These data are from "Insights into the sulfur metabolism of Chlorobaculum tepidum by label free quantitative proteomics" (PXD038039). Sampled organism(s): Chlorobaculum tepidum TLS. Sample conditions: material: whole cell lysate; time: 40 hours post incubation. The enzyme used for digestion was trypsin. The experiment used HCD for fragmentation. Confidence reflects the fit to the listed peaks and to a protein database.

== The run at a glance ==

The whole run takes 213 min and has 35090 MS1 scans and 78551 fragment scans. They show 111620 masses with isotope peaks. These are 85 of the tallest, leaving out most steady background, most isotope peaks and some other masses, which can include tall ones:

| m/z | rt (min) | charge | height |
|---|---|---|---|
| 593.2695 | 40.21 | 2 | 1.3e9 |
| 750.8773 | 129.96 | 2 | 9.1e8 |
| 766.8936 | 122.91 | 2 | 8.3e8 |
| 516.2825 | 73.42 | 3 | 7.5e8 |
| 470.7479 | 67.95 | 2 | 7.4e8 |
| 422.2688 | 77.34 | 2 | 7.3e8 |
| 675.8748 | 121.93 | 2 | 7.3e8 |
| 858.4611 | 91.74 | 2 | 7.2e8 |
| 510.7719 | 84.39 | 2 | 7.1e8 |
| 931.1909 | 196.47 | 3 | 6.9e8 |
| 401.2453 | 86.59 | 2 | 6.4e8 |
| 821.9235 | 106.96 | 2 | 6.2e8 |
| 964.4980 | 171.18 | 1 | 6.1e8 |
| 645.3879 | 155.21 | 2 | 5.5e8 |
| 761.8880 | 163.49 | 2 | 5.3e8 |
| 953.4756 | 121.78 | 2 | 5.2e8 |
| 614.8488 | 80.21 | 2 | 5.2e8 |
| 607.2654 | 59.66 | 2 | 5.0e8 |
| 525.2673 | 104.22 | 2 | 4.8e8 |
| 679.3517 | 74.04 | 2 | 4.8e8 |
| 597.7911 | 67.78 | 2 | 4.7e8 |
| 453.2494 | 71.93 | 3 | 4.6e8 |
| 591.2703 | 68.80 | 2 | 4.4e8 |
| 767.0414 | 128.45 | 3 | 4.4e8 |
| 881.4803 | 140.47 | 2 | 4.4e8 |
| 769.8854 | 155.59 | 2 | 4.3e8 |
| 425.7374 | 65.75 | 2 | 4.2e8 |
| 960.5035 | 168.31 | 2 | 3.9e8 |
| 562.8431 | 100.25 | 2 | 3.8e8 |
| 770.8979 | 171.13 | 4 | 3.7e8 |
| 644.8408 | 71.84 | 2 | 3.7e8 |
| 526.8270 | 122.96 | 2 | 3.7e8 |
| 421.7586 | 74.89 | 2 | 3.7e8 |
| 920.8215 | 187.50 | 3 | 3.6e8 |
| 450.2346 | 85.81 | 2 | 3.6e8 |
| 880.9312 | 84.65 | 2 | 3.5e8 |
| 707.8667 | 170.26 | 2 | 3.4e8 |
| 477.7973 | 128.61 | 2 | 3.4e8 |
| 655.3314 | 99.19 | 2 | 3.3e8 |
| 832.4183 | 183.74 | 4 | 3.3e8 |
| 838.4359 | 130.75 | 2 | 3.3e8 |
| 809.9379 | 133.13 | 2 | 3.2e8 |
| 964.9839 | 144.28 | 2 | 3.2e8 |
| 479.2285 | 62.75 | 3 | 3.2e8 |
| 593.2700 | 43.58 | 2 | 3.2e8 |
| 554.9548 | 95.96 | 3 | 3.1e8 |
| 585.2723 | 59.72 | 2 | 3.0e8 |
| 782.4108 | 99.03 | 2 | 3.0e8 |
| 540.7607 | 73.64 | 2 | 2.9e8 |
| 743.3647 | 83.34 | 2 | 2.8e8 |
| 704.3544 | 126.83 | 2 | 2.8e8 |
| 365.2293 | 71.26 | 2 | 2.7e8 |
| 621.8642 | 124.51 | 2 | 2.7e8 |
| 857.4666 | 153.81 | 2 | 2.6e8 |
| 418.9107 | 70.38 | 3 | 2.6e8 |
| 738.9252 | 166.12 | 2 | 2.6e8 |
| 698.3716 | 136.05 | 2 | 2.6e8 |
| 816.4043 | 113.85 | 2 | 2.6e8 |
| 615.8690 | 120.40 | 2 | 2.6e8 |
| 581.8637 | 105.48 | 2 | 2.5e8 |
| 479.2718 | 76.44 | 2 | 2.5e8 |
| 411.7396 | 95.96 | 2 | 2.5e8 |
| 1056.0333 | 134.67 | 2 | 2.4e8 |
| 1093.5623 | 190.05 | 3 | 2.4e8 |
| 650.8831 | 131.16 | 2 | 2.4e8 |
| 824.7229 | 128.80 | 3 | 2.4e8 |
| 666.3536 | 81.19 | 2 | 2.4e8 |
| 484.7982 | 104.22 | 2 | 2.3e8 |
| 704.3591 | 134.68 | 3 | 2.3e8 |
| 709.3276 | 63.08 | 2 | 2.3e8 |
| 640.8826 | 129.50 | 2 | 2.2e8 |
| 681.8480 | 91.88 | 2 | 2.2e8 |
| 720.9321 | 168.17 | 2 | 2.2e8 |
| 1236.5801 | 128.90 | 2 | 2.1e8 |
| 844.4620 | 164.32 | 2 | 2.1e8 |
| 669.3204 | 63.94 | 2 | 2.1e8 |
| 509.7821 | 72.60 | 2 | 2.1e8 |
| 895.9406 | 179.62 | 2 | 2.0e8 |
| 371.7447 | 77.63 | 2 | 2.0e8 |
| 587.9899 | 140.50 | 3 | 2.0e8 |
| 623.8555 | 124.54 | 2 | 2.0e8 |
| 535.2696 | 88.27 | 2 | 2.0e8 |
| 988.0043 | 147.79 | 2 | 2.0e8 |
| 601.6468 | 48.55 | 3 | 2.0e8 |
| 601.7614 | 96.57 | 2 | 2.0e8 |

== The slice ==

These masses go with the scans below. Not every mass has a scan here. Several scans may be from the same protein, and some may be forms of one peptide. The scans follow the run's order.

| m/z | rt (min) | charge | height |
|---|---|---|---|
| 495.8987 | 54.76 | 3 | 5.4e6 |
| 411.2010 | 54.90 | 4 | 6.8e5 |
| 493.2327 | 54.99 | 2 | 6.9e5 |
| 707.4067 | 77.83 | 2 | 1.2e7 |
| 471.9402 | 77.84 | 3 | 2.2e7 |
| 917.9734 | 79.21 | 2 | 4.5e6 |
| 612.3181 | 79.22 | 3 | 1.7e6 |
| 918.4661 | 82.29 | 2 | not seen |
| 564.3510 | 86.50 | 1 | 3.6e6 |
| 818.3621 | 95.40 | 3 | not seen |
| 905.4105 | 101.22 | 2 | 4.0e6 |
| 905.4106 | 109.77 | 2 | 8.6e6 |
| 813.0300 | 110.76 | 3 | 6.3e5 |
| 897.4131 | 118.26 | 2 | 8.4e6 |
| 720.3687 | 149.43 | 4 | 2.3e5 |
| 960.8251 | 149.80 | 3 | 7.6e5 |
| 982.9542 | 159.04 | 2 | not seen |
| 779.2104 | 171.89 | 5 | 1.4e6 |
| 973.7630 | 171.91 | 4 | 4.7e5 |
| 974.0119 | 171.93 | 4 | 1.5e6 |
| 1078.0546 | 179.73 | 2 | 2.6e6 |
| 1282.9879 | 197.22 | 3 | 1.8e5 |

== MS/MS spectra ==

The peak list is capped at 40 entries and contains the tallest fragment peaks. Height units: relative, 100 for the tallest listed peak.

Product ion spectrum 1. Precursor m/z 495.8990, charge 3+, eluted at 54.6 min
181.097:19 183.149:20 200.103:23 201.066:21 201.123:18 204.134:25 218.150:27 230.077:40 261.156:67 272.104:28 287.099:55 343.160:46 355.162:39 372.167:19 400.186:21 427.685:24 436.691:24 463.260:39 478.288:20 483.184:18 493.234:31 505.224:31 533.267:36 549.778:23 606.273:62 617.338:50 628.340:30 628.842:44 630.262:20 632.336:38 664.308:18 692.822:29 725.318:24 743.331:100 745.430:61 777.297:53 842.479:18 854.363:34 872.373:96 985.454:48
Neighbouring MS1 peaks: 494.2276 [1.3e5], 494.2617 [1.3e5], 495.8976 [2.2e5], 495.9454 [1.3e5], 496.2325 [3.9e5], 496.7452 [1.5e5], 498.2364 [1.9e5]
Peaks accounted for: {"y2": 204.134, "int. ND": 230.077, "y3": 261.156, "int. GND": 287.099, "int. NDL": 343.160, "y7++": 372.167, "int. GNDL": 400.186, "y8-H2O++": 427.685, "y8++": 436.691, "int. HTED": 483.184, "y9++": 493.234, "y5": 505.224, "y10++": 549.778, "y6": 606.273, "y12++": 664.308, "y13++": 692.822, "y7-H2O": 725.318, "y7": 743.331, "y8-H2O": 854.363, "y8": 872.373, "y9": 985.454}
Best hit: TGNDLIEHTEDGGK
Conf.: high, 99%

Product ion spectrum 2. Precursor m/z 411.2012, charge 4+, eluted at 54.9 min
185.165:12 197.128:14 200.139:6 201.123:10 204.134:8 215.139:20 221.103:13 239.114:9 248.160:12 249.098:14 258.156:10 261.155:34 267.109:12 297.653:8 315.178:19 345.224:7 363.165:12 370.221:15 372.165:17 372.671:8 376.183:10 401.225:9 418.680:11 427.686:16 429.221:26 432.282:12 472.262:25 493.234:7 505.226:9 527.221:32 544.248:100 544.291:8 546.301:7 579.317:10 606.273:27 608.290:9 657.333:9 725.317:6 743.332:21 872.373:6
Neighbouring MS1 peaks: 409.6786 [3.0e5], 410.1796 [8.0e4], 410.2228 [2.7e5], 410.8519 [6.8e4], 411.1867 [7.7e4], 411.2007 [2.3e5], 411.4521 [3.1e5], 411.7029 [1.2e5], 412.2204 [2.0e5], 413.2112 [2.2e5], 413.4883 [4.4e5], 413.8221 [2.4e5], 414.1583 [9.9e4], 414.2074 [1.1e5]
Relative to scan 1, this peptide measures about 156.10 Da heavier. Recurring here: that scan's y2, y3, y5, y6, y7, y8 and y9++.
Peaks accounted for: {"y2": 204.134, "int. HT-H2O": 221.103, "int. HT": 239.114, "int. EH-H2O": 249.098, "b2": 258.156, "y3": 261.155, "int. EH": 267.109, "b3": 315.178, "y7-H2O++": 363.165, "y4": 376.183, "a4": 401.225, "y8-H2O++": 427.686, "b4": 429.221, "y9++": 493.234, "y5": 505.226, "b5-NH3": 527.221, "b5": 544.248, "y6": 606.273, "b6": 657.333, "y7-H2O": 725.317, "y7": 743.332, "y8": 872.373}
Best hit: RTGNDLIEHTEDGGK
Conf.: high, 99%

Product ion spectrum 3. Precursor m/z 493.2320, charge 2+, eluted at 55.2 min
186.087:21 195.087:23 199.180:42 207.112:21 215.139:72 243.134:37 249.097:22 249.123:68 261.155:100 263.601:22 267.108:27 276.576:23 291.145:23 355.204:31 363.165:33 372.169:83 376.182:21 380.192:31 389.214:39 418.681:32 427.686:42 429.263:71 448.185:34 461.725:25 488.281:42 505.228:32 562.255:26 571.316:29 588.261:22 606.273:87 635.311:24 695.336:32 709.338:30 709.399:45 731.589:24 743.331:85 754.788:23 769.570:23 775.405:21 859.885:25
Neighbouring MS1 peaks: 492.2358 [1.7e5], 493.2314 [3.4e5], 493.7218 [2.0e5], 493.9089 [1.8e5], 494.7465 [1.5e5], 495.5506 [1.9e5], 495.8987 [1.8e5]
Relative to scan 1, the neutral mass is about 500.23 Da lighter. Recurring here: that scan's y3, y5, y6, y7 and y7++.
Peaks accounted for: {"a2": 215.139, "b2": 243.134, "int. EH-H2O": 249.097, "y3": 261.155, "int. EH": 267.108, "y7++": 372.169, "y4": 376.182, "b3": 380.192, "y8-H2O++": 427.686, "y5": 505.228, "y6-H2O": 588.261, "y6": 606.273, "y7": 743.331}
Best hit: IEHTEDGGK
Conf.: high, 99%

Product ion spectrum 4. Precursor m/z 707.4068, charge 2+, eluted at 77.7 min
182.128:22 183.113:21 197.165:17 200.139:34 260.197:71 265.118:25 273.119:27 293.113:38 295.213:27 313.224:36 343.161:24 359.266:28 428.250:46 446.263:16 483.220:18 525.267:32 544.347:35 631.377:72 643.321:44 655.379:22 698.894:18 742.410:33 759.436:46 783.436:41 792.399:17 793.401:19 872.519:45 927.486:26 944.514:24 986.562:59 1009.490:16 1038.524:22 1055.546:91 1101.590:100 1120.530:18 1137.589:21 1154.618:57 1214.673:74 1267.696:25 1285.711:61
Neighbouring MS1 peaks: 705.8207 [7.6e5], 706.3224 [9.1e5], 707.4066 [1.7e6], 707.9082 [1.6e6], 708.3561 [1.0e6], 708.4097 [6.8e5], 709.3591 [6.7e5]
Peaks accounted for: {"b2-H2O": 182.128, "b2-NH3": 183.113, "b2": 200.139, "y2": 260.197, "int. QSG": 273.119, "b3-H2O": 295.213, "b3": 313.224, "int. IDN": 343.161, "y3": 359.266, "b4": 428.250, "b5-NH3": 525.267, "y5": 544.347, "y6": 631.377, "b6": 655.379, "prec-NH3++": 698.894, "y7-NH3": 742.410, "y7": 759.436, "b7": 783.436, "y8": 872.519, "b9": 927.486, "y9": 986.562, "b10-NH3": 1038.524, "b10": 1055.546, "y10": 1101.590, "b11-NH3": 1137.589, "b11": 1154.618, "y11": 1214.673, "b12": 1267.696, "y12": 1285.711}
Best hit: KAIDNLQSGQVLK
Conf.: high, 99%

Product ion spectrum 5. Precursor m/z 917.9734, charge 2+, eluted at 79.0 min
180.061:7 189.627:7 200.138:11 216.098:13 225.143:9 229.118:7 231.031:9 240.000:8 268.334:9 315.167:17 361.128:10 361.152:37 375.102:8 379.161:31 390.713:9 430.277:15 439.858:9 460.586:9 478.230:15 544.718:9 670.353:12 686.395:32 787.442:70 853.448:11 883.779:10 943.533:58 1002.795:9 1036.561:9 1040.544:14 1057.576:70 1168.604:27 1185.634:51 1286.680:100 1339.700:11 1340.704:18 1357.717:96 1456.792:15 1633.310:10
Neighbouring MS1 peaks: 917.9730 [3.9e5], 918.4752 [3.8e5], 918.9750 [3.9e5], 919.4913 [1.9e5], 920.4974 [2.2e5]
Peaks accounted for: {"int. SQ": 216.098, "int. SQV": 315.167, "b3-H2O": 361.152, "b3": 379.161, "y4": 430.277, "b4": 478.230, "y14-H2O++": 670.353, "y7": 686.395, "y8": 787.442, "y10": 943.533, "y11-NH3": 1040.544, "y11": 1057.576, "y12-NH3": 1168.604, "y12": 1185.634, "y13": 1286.680, "y14-H2O": 1339.700, "y14-NH3": 1340.704, "y14": 1357.717, "y15": 1456.792}
Best hit: YSQVATQNGVTGAQAALR
Conf.: high, 99%

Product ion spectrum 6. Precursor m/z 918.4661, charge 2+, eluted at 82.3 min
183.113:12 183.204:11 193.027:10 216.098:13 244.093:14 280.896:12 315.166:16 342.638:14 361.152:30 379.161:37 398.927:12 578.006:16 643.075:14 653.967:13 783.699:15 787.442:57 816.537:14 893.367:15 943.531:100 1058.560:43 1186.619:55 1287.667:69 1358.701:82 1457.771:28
Relative to scan 5, this peptide measures about 0.99 Da heavier. Shared peaks include that scan's b3, y8 and y10. Shifted by that mass: scan 5's y11 to 1058.560, y12 to 1186.619, y13 to 1287.667, y14 to 1358.701, y15 to 1457.771.
Peaks accounted for: {"int. SQ": 216.098, "int. QN[Deamidated]": 244.093, "int. SQV": 315.166, "b3-H2O": 361.152, "b3": 379.161, "y8": 787.442, "y10": 943.531, "y11": 1058.560, "y12": 1186.619, "y13": 1287.667, "y14": 1358.701, "y15": 1457.771}
Best hit: YSQVATQN[Deamidated]GVTGAQAALR
Conf.: fairly high, 90%

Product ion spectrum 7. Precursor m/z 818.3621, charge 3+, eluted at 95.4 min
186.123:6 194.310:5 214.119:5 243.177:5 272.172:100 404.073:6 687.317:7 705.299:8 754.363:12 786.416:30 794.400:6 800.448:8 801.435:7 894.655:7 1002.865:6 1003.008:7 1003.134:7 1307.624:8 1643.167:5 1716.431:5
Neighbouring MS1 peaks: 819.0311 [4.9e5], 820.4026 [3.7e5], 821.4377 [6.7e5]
Peaks accounted for: {"int. NV-CO": 186.123, "int. NV": 214.119, "y2": 272.172, "y5": 687.317}
Best hit: GGLENVNVEM[Oxidation]TSGM[Oxidation]LSDHYDPR
Conf.: low, 60%
Lower-ranked matches: another sequence or form (low, 40%)

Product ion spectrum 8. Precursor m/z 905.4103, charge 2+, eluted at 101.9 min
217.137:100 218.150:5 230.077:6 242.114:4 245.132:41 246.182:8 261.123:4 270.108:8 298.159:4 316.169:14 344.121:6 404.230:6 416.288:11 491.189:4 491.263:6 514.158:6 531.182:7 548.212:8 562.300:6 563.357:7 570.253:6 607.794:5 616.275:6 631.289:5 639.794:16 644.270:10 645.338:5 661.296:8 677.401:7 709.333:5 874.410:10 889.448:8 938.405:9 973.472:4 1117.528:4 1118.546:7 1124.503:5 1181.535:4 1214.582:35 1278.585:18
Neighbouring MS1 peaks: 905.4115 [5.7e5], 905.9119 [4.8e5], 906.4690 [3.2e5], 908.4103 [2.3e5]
Peaks accounted for: {"a2": 217.137, "y2": 218.150, "int. ND": 230.077, "int. PGS": 242.114, "b2": 245.132, "int. DPG": 270.108, "b3-H2O": 298.159, "b3": 316.169, "y3": 404.230, "y4": 491.263, "y5": 562.300, "int. PGSVND": 570.253, "y12-CH4SO++": 607.794, "y12++": 639.794, "y6-CH4SO": 645.338, "y6": 709.333, "y8-CH4SO": 874.410, "y8": 938.405, "y9-CH4SO": 973.472, "y11-CH4SO": 1117.528, "y10": 1124.503, "y11": 1181.535, "y12-CH4SO": 1214.582, "y12": 1278.585}
Best hit: MIATDPGSVNDM[Oxidation]ASWAK
Conf.: high, 99%

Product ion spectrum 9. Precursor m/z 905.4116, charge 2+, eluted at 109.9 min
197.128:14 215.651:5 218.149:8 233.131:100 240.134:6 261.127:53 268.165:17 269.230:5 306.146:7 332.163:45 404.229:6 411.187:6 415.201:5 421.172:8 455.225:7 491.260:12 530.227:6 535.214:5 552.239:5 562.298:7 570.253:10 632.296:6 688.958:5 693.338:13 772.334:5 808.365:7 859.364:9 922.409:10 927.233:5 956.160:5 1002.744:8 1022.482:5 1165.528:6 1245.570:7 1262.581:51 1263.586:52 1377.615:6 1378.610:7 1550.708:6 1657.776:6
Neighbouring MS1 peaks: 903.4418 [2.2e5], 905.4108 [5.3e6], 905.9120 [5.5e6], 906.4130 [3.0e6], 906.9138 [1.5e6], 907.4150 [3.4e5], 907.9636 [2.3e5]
Same precursor as scan 8, but 8 min later. A modification may sit on another residue here, which would move the fragments between the two sites. The peaks in common include that scan's y2, y3, y4 and y5.
Peaks accounted for: {"b2-CH4SO": 197.128, "y2": 218.149, "a2": 233.131, "b2": 261.127, "b3-CH4SO": 268.165, "b3": 332.163, "y3": 404.229, "b4-H2O": 415.201, "int. PGSVN": 455.225, "y4": 491.260, "b5-H2O": 530.227, "y5": 562.298, "int. PGSVND": 570.253, "y6": 693.338, "y7": 808.365, "y8": 922.409, "y11": 1165.528, "y12": 1262.581, "y12 isotope": 1263.586, "y13": 1377.615, "y13 isotope": 1378.610}
Best hit: M[Oxidation]IATDPGSVNDMASWAK
Conf.: high, 99%

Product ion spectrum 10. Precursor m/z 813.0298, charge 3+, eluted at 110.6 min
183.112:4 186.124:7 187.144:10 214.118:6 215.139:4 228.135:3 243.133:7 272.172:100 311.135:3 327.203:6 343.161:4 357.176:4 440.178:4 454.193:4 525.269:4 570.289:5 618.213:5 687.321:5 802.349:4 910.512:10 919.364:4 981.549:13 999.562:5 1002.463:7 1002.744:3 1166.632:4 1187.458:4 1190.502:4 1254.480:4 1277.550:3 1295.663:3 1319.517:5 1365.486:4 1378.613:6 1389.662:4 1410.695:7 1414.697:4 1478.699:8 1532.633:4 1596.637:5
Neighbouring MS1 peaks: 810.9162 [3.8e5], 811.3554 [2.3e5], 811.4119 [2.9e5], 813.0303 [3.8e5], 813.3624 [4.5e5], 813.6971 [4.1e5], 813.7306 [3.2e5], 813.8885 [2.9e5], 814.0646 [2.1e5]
Peaks accounted for: {"int. NV-CO": 186.124, "int. NV": 214.118, "int. LE-CO": 215.139, "b3": 228.135, "int. LE": 243.133, "y2": 272.172, "int. ENV": 343.161, "b4": 357.176, "b5-NH3": 454.193, "b6": 570.289, "y5": 687.321, "y6": 802.349, "y8": 1002.463, "y11": 1277.550, "y12": 1378.613}
Best hit: GGLENVNVEM[Oxidation]TSGMLSDHYDPR
Conf.: fairly high, 85%
Lower-ranked matches: another sequence or form (very low, 15%)

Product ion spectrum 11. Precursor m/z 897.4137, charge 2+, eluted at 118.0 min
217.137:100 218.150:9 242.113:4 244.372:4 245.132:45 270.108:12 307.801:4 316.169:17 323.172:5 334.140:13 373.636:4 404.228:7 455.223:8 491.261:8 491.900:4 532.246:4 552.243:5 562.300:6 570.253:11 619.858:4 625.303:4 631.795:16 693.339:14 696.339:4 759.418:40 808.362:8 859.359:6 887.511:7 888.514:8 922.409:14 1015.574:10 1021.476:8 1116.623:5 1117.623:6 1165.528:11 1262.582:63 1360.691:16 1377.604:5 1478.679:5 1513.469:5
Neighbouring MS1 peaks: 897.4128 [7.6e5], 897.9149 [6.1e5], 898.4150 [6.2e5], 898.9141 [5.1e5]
Against scan 8, the neutral mass is about 15.99 Da lighter. The peaks in common include scan 8's b2, b3, y2, y3, y4 and y5. Moved by the same mass, divided by the ion's charge: scan 8's y6 to 693.339, y8 to 922.409, y11 to 1165.528, y12 to 1262.582, y12++ to 631.795.
Peaks accounted for: {"a2": 217.137, "y2": 218.150, "int. PGS": 242.113, "b2": 245.132, "int. DPG": 270.108, "b3": 316.169, "y3": 404.228, "int. PGSVN": 455.223, "y4": 491.261, "b5": 532.246, "y5": 562.300, "int. PGSVND": 570.253, "y12++": 631.795, "y6": 693.339, "y7": 808.362, "y8": 922.409, "y9": 1021.476, "y11": 1165.528, "y12": 1262.582, "y13": 1377.604}
Best hit: MIATDPGSVNDMASWAK
Conf.: high, 99%

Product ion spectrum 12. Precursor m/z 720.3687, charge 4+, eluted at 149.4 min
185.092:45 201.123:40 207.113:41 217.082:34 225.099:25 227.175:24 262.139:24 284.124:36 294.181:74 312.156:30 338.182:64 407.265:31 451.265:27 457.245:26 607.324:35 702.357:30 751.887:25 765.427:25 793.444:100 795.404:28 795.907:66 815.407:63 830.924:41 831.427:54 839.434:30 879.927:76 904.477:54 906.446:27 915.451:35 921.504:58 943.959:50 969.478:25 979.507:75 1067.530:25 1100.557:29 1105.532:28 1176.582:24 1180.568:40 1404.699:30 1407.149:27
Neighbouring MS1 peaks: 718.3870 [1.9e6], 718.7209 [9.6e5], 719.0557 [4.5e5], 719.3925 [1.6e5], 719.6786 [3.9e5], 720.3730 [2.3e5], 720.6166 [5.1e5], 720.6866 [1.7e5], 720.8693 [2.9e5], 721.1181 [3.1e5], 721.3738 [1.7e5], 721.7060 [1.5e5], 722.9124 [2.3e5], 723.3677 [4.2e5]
Peaks accounted for: {"b2": 201.123, "y2": 262.139, "b3-H2O": 312.156, "y14++": 702.357, "y15++": 751.887, "y16++": 795.404, "y17++": 830.924, "y17++ isotope": 831.427, "y8": 839.434, "y20++": 979.507, "b10": 1105.532, "y11": 1176.582}
Best hit: LSEEVYSLPSIASVGVAAHEAGHALQDK
Conf.: fairly high, 90%
Likely co-fragmented peptide: ISHLSNLTM[Oxidation]RPFTDEAGAQGDTLIFK/4 at m/z 720.37, with y2 294.181, b3 338.182, y3 407.265, b4 451.265, b7 765.427, y7 793.444, y8 921.504

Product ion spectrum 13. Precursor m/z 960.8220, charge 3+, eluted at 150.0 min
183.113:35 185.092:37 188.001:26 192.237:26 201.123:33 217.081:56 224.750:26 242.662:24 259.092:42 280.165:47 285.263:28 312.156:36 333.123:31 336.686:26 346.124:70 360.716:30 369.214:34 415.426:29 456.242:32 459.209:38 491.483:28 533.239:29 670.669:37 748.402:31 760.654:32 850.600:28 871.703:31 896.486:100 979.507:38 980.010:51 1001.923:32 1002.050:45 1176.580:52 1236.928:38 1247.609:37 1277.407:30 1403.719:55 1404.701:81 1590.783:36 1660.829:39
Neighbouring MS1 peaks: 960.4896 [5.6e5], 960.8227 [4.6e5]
Peaks accounted for: {"b2-H2O": 183.113, "b2": 201.123, "b3-H2O": 312.156, "int. SEE": 346.124, "int. PSIA": 369.214, "int. PSIAS": 456.242, "b4": 459.209, "y20++": 979.507, "y20++ isotope": 980.010, "y11": 1176.580, "y12": 1247.609, "y17": 1660.829}
Best hit: LSEEVYSLPSIASVGVAAHEAGHALQDK selected as M+2
Conf.: fairly high, 90%

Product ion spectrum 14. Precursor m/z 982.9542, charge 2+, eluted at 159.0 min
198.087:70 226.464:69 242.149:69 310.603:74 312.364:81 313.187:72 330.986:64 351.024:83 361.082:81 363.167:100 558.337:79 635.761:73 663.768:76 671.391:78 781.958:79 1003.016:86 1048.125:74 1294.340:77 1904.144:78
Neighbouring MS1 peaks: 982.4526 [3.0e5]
Peaks accounted for: no assignments
Best hit: unassigned

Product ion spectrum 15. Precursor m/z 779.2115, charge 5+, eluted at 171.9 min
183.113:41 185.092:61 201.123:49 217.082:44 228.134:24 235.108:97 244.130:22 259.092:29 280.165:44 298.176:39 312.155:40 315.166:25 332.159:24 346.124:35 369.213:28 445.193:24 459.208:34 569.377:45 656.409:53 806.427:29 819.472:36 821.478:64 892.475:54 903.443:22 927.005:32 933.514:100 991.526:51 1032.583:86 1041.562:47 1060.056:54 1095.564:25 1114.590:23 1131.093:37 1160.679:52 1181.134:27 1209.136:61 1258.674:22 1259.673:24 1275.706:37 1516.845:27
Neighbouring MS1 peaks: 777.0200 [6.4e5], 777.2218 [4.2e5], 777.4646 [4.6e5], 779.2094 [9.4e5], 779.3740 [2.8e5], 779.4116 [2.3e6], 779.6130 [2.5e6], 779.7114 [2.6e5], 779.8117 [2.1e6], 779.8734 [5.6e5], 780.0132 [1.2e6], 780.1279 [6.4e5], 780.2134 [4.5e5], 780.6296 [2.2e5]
Relative to scan 12, this peptide measures about 1013.58 Da heavier. The peaks in common include scan 12's b2. Moved by the same mass, divided by the ion's charge: scan 12's y2 to 1275.706 (y11 here), y14++ to 1209.136 (y23++ here), y15++ to 1258.674 (y24++ here).
Peaks accounted for: {"b2-H2O": 183.113, "int. PS": 185.092, "b2": 201.123, "int. SE": 217.082, "int. GVA": 228.134, "int. DK": 244.130, "int. EE": 259.092, "int. SLP-H2O": 280.165, "int. SLP": 298.176, "b3-H2O": 312.155, "int. ASVG": 315.166, "int. SEE": 346.124, "int. PSIA": 369.213, "int. SEEV": 445.193, "b4": 459.208, "y5": 569.377, "y6": 656.409, "y23+++": 806.427, "y7": 819.472, "b8-H2O": 903.443, "y17++": 927.005, "y8": 933.514, "y18++": 991.526, "y9": 1032.583, "y19++": 1060.056, "y20++": 1095.564, "y21++": 1131.093, "y10": 1160.679, "y23++": 1209.136, "y24++": 1258.674, "y11": 1275.706, "y13": 1516.845}
Best hit: LSEEVYSLPSIASVGVAAHEAGHALQDKVNYSPLAIR
Conf.: fairly high, 90%

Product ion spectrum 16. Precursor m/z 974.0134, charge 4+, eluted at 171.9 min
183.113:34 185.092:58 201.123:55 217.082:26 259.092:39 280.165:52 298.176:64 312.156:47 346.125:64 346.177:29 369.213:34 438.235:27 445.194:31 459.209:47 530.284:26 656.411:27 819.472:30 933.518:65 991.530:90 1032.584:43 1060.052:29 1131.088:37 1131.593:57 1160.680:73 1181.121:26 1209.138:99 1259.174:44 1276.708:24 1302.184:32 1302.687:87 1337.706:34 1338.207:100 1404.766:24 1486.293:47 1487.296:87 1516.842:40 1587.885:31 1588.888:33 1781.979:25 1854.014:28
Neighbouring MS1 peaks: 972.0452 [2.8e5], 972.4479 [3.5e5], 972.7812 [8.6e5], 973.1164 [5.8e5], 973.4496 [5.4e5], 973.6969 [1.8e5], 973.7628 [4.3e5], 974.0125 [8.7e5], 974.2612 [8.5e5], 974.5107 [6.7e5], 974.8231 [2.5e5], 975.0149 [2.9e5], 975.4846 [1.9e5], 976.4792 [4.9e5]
Peaks accounted for: {"b2-H2O": 183.113, "int. PS": 185.092, "b2": 201.123, "int. SE": 217.082, "int. EE": 259.092, "int. SLP-H2O": 280.165, "int. SLP": 298.176, "b3-H2O": 312.156, "int. SEE": 346.125, "int. PSIA": 369.213, "int. SEEV": 445.194, "b4": 459.209, "y6": 656.411, "y7": 819.472, "y8": 933.518, "y18++": 991.530, "y9": 1032.584, "y19++": 1060.052, "y21++": 1131.088, "y21++ isotope": 1131.593, "y10": 1160.680, "y23++": 1209.138, "y25++": 1302.184, "y25++ isotope": 1302.687, "y26++": 1337.706, "y26++ isotope": 1338.207, "y29++": 1486.293, "y13": 1516.842, "y14": 1587.885, "y14 isotope": 1588.888, "y16": 1781.979}
Best hit: LSEEVYSLPSIASVGVAAHEAGHALQDKVNYSPLAIR selected as M+1
Conf.: fairly high, 90%

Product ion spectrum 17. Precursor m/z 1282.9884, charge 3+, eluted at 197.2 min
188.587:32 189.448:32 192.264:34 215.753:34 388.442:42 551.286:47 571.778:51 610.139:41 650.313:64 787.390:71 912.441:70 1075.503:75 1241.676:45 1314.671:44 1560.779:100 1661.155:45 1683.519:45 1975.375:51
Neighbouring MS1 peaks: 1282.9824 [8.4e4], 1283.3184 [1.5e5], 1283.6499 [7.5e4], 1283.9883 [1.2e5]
Peaks accounted for: {"y5": 650.313, "y7": 912.441, "y8": 1075.503, "y12": 1560.779}
Best hit: EMAGVNAVLDAAALTYVAAAAQAIMQLLYYVMVMNR selected as M+1
Conf.: low, 60%
Lower-ranked matches: another sequence or form (low, 40%)

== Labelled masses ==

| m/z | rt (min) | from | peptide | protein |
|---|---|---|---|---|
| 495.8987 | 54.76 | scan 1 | TGNDLIEHTEDGGK | UPF0033 domain-containing protein (Q8KE43) |
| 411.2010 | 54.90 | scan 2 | RTGNDLIEHTEDGGK | UPF0033 domain-containing protein (Q8KE43) |
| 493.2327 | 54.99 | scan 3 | IEHTEDGGK | UPF0033 domain-containing protein (Q8KE43) |
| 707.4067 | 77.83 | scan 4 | KAIDNLQSGQVLK | UPF0033 domain-containing protein (Q8KE43) |
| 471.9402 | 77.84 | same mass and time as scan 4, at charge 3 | KAIDNLQSGQVLK | UPF0033 domain-containing protein (Q8KE43) |
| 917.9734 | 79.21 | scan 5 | YSQVATQNGVTGAQAALR | Zinc metallopeptidase (Q8KEA3) |
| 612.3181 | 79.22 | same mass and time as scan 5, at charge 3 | YSQVATQNGVTGAQAALR | Zinc metallopeptidase (Q8KEA3) |
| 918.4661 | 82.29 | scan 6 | YSQVATQN[Deamidated]GVTGAQAALR | Zinc metallopeptidase (Q8KEA3) |
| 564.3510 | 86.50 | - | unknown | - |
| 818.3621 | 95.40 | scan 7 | GGLENVNVEM[Oxidation]TSGM[Oxidation]LSDHYDPR (uncertain) | Zinc metallopeptidase (Q8KEA3), if the peptide is right |
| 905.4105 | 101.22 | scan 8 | MIATDPGSVNDM[Oxidation]ASWAK | UPF0033 domain-containing protein (Q8KE43) |
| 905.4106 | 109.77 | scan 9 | M[Oxidation]IATDPGSVNDMASWAK | UPF0033 domain-containing protein (Q8KE43) |
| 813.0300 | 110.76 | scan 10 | GGLENVNVEM[Oxidation]TSGMLSDHYDPR | Zinc metallopeptidase (Q8KEA3) |
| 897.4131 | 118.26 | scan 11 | MIATDPGSVNDMASWAK | UPF0033 domain-containing protein (Q8KE43) |
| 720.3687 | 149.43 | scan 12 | LSEEVYSLPSIASVGVAAHEAGHALQDK | Zinc metallopeptidase (Q8KEA3) |
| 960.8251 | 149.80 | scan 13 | LSEEVYSLPSIASVGVAAHEAGHALQDK selected as M+2 | Zinc metallopeptidase (Q8KEA3) |
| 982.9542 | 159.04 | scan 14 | unknown | - |
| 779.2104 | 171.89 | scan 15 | LSEEVYSLPSIASVGVAAHEAGHALQDKVNYSPLAIR | Zinc metallopeptidase (Q8KEA3) |
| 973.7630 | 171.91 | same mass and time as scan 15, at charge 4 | LSEEVYSLPSIASVGVAAHEAGHALQDKVNYSPLAIR | Zinc metallopeptidase (Q8KEA3) |
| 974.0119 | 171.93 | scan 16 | LSEEVYSLPSIASVGVAAHEAGHALQDKVNYSPLAIR selected as M+1 | Zinc metallopeptidase (Q8KEA3) |
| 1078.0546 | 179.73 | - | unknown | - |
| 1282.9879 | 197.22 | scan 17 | EMAGVNAVLDAAALTYVAAAAQAIMQLLYYVMVMNR selected as M+1 (uncertain) | Zinc metallopeptidase (Q8KEA3), if the peptide is right |

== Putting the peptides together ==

- Scans 1, 2, 3, 4, 8, 9 and 11: 5 peptides of UPF0033 domain-containing protein (CT0847, Q8KE43). These scans cover residues 26-70 of its 78 residues.
- Scans 5, 6, 10, 12, 13, 15 and 16: 4 peptides of Zinc metallopeptidase (CT0786, Q8KEA3). These scans cover residues 33-50, 55-76 and 82-118 of its 231 residues. Scans 7 and 17 may belong here too.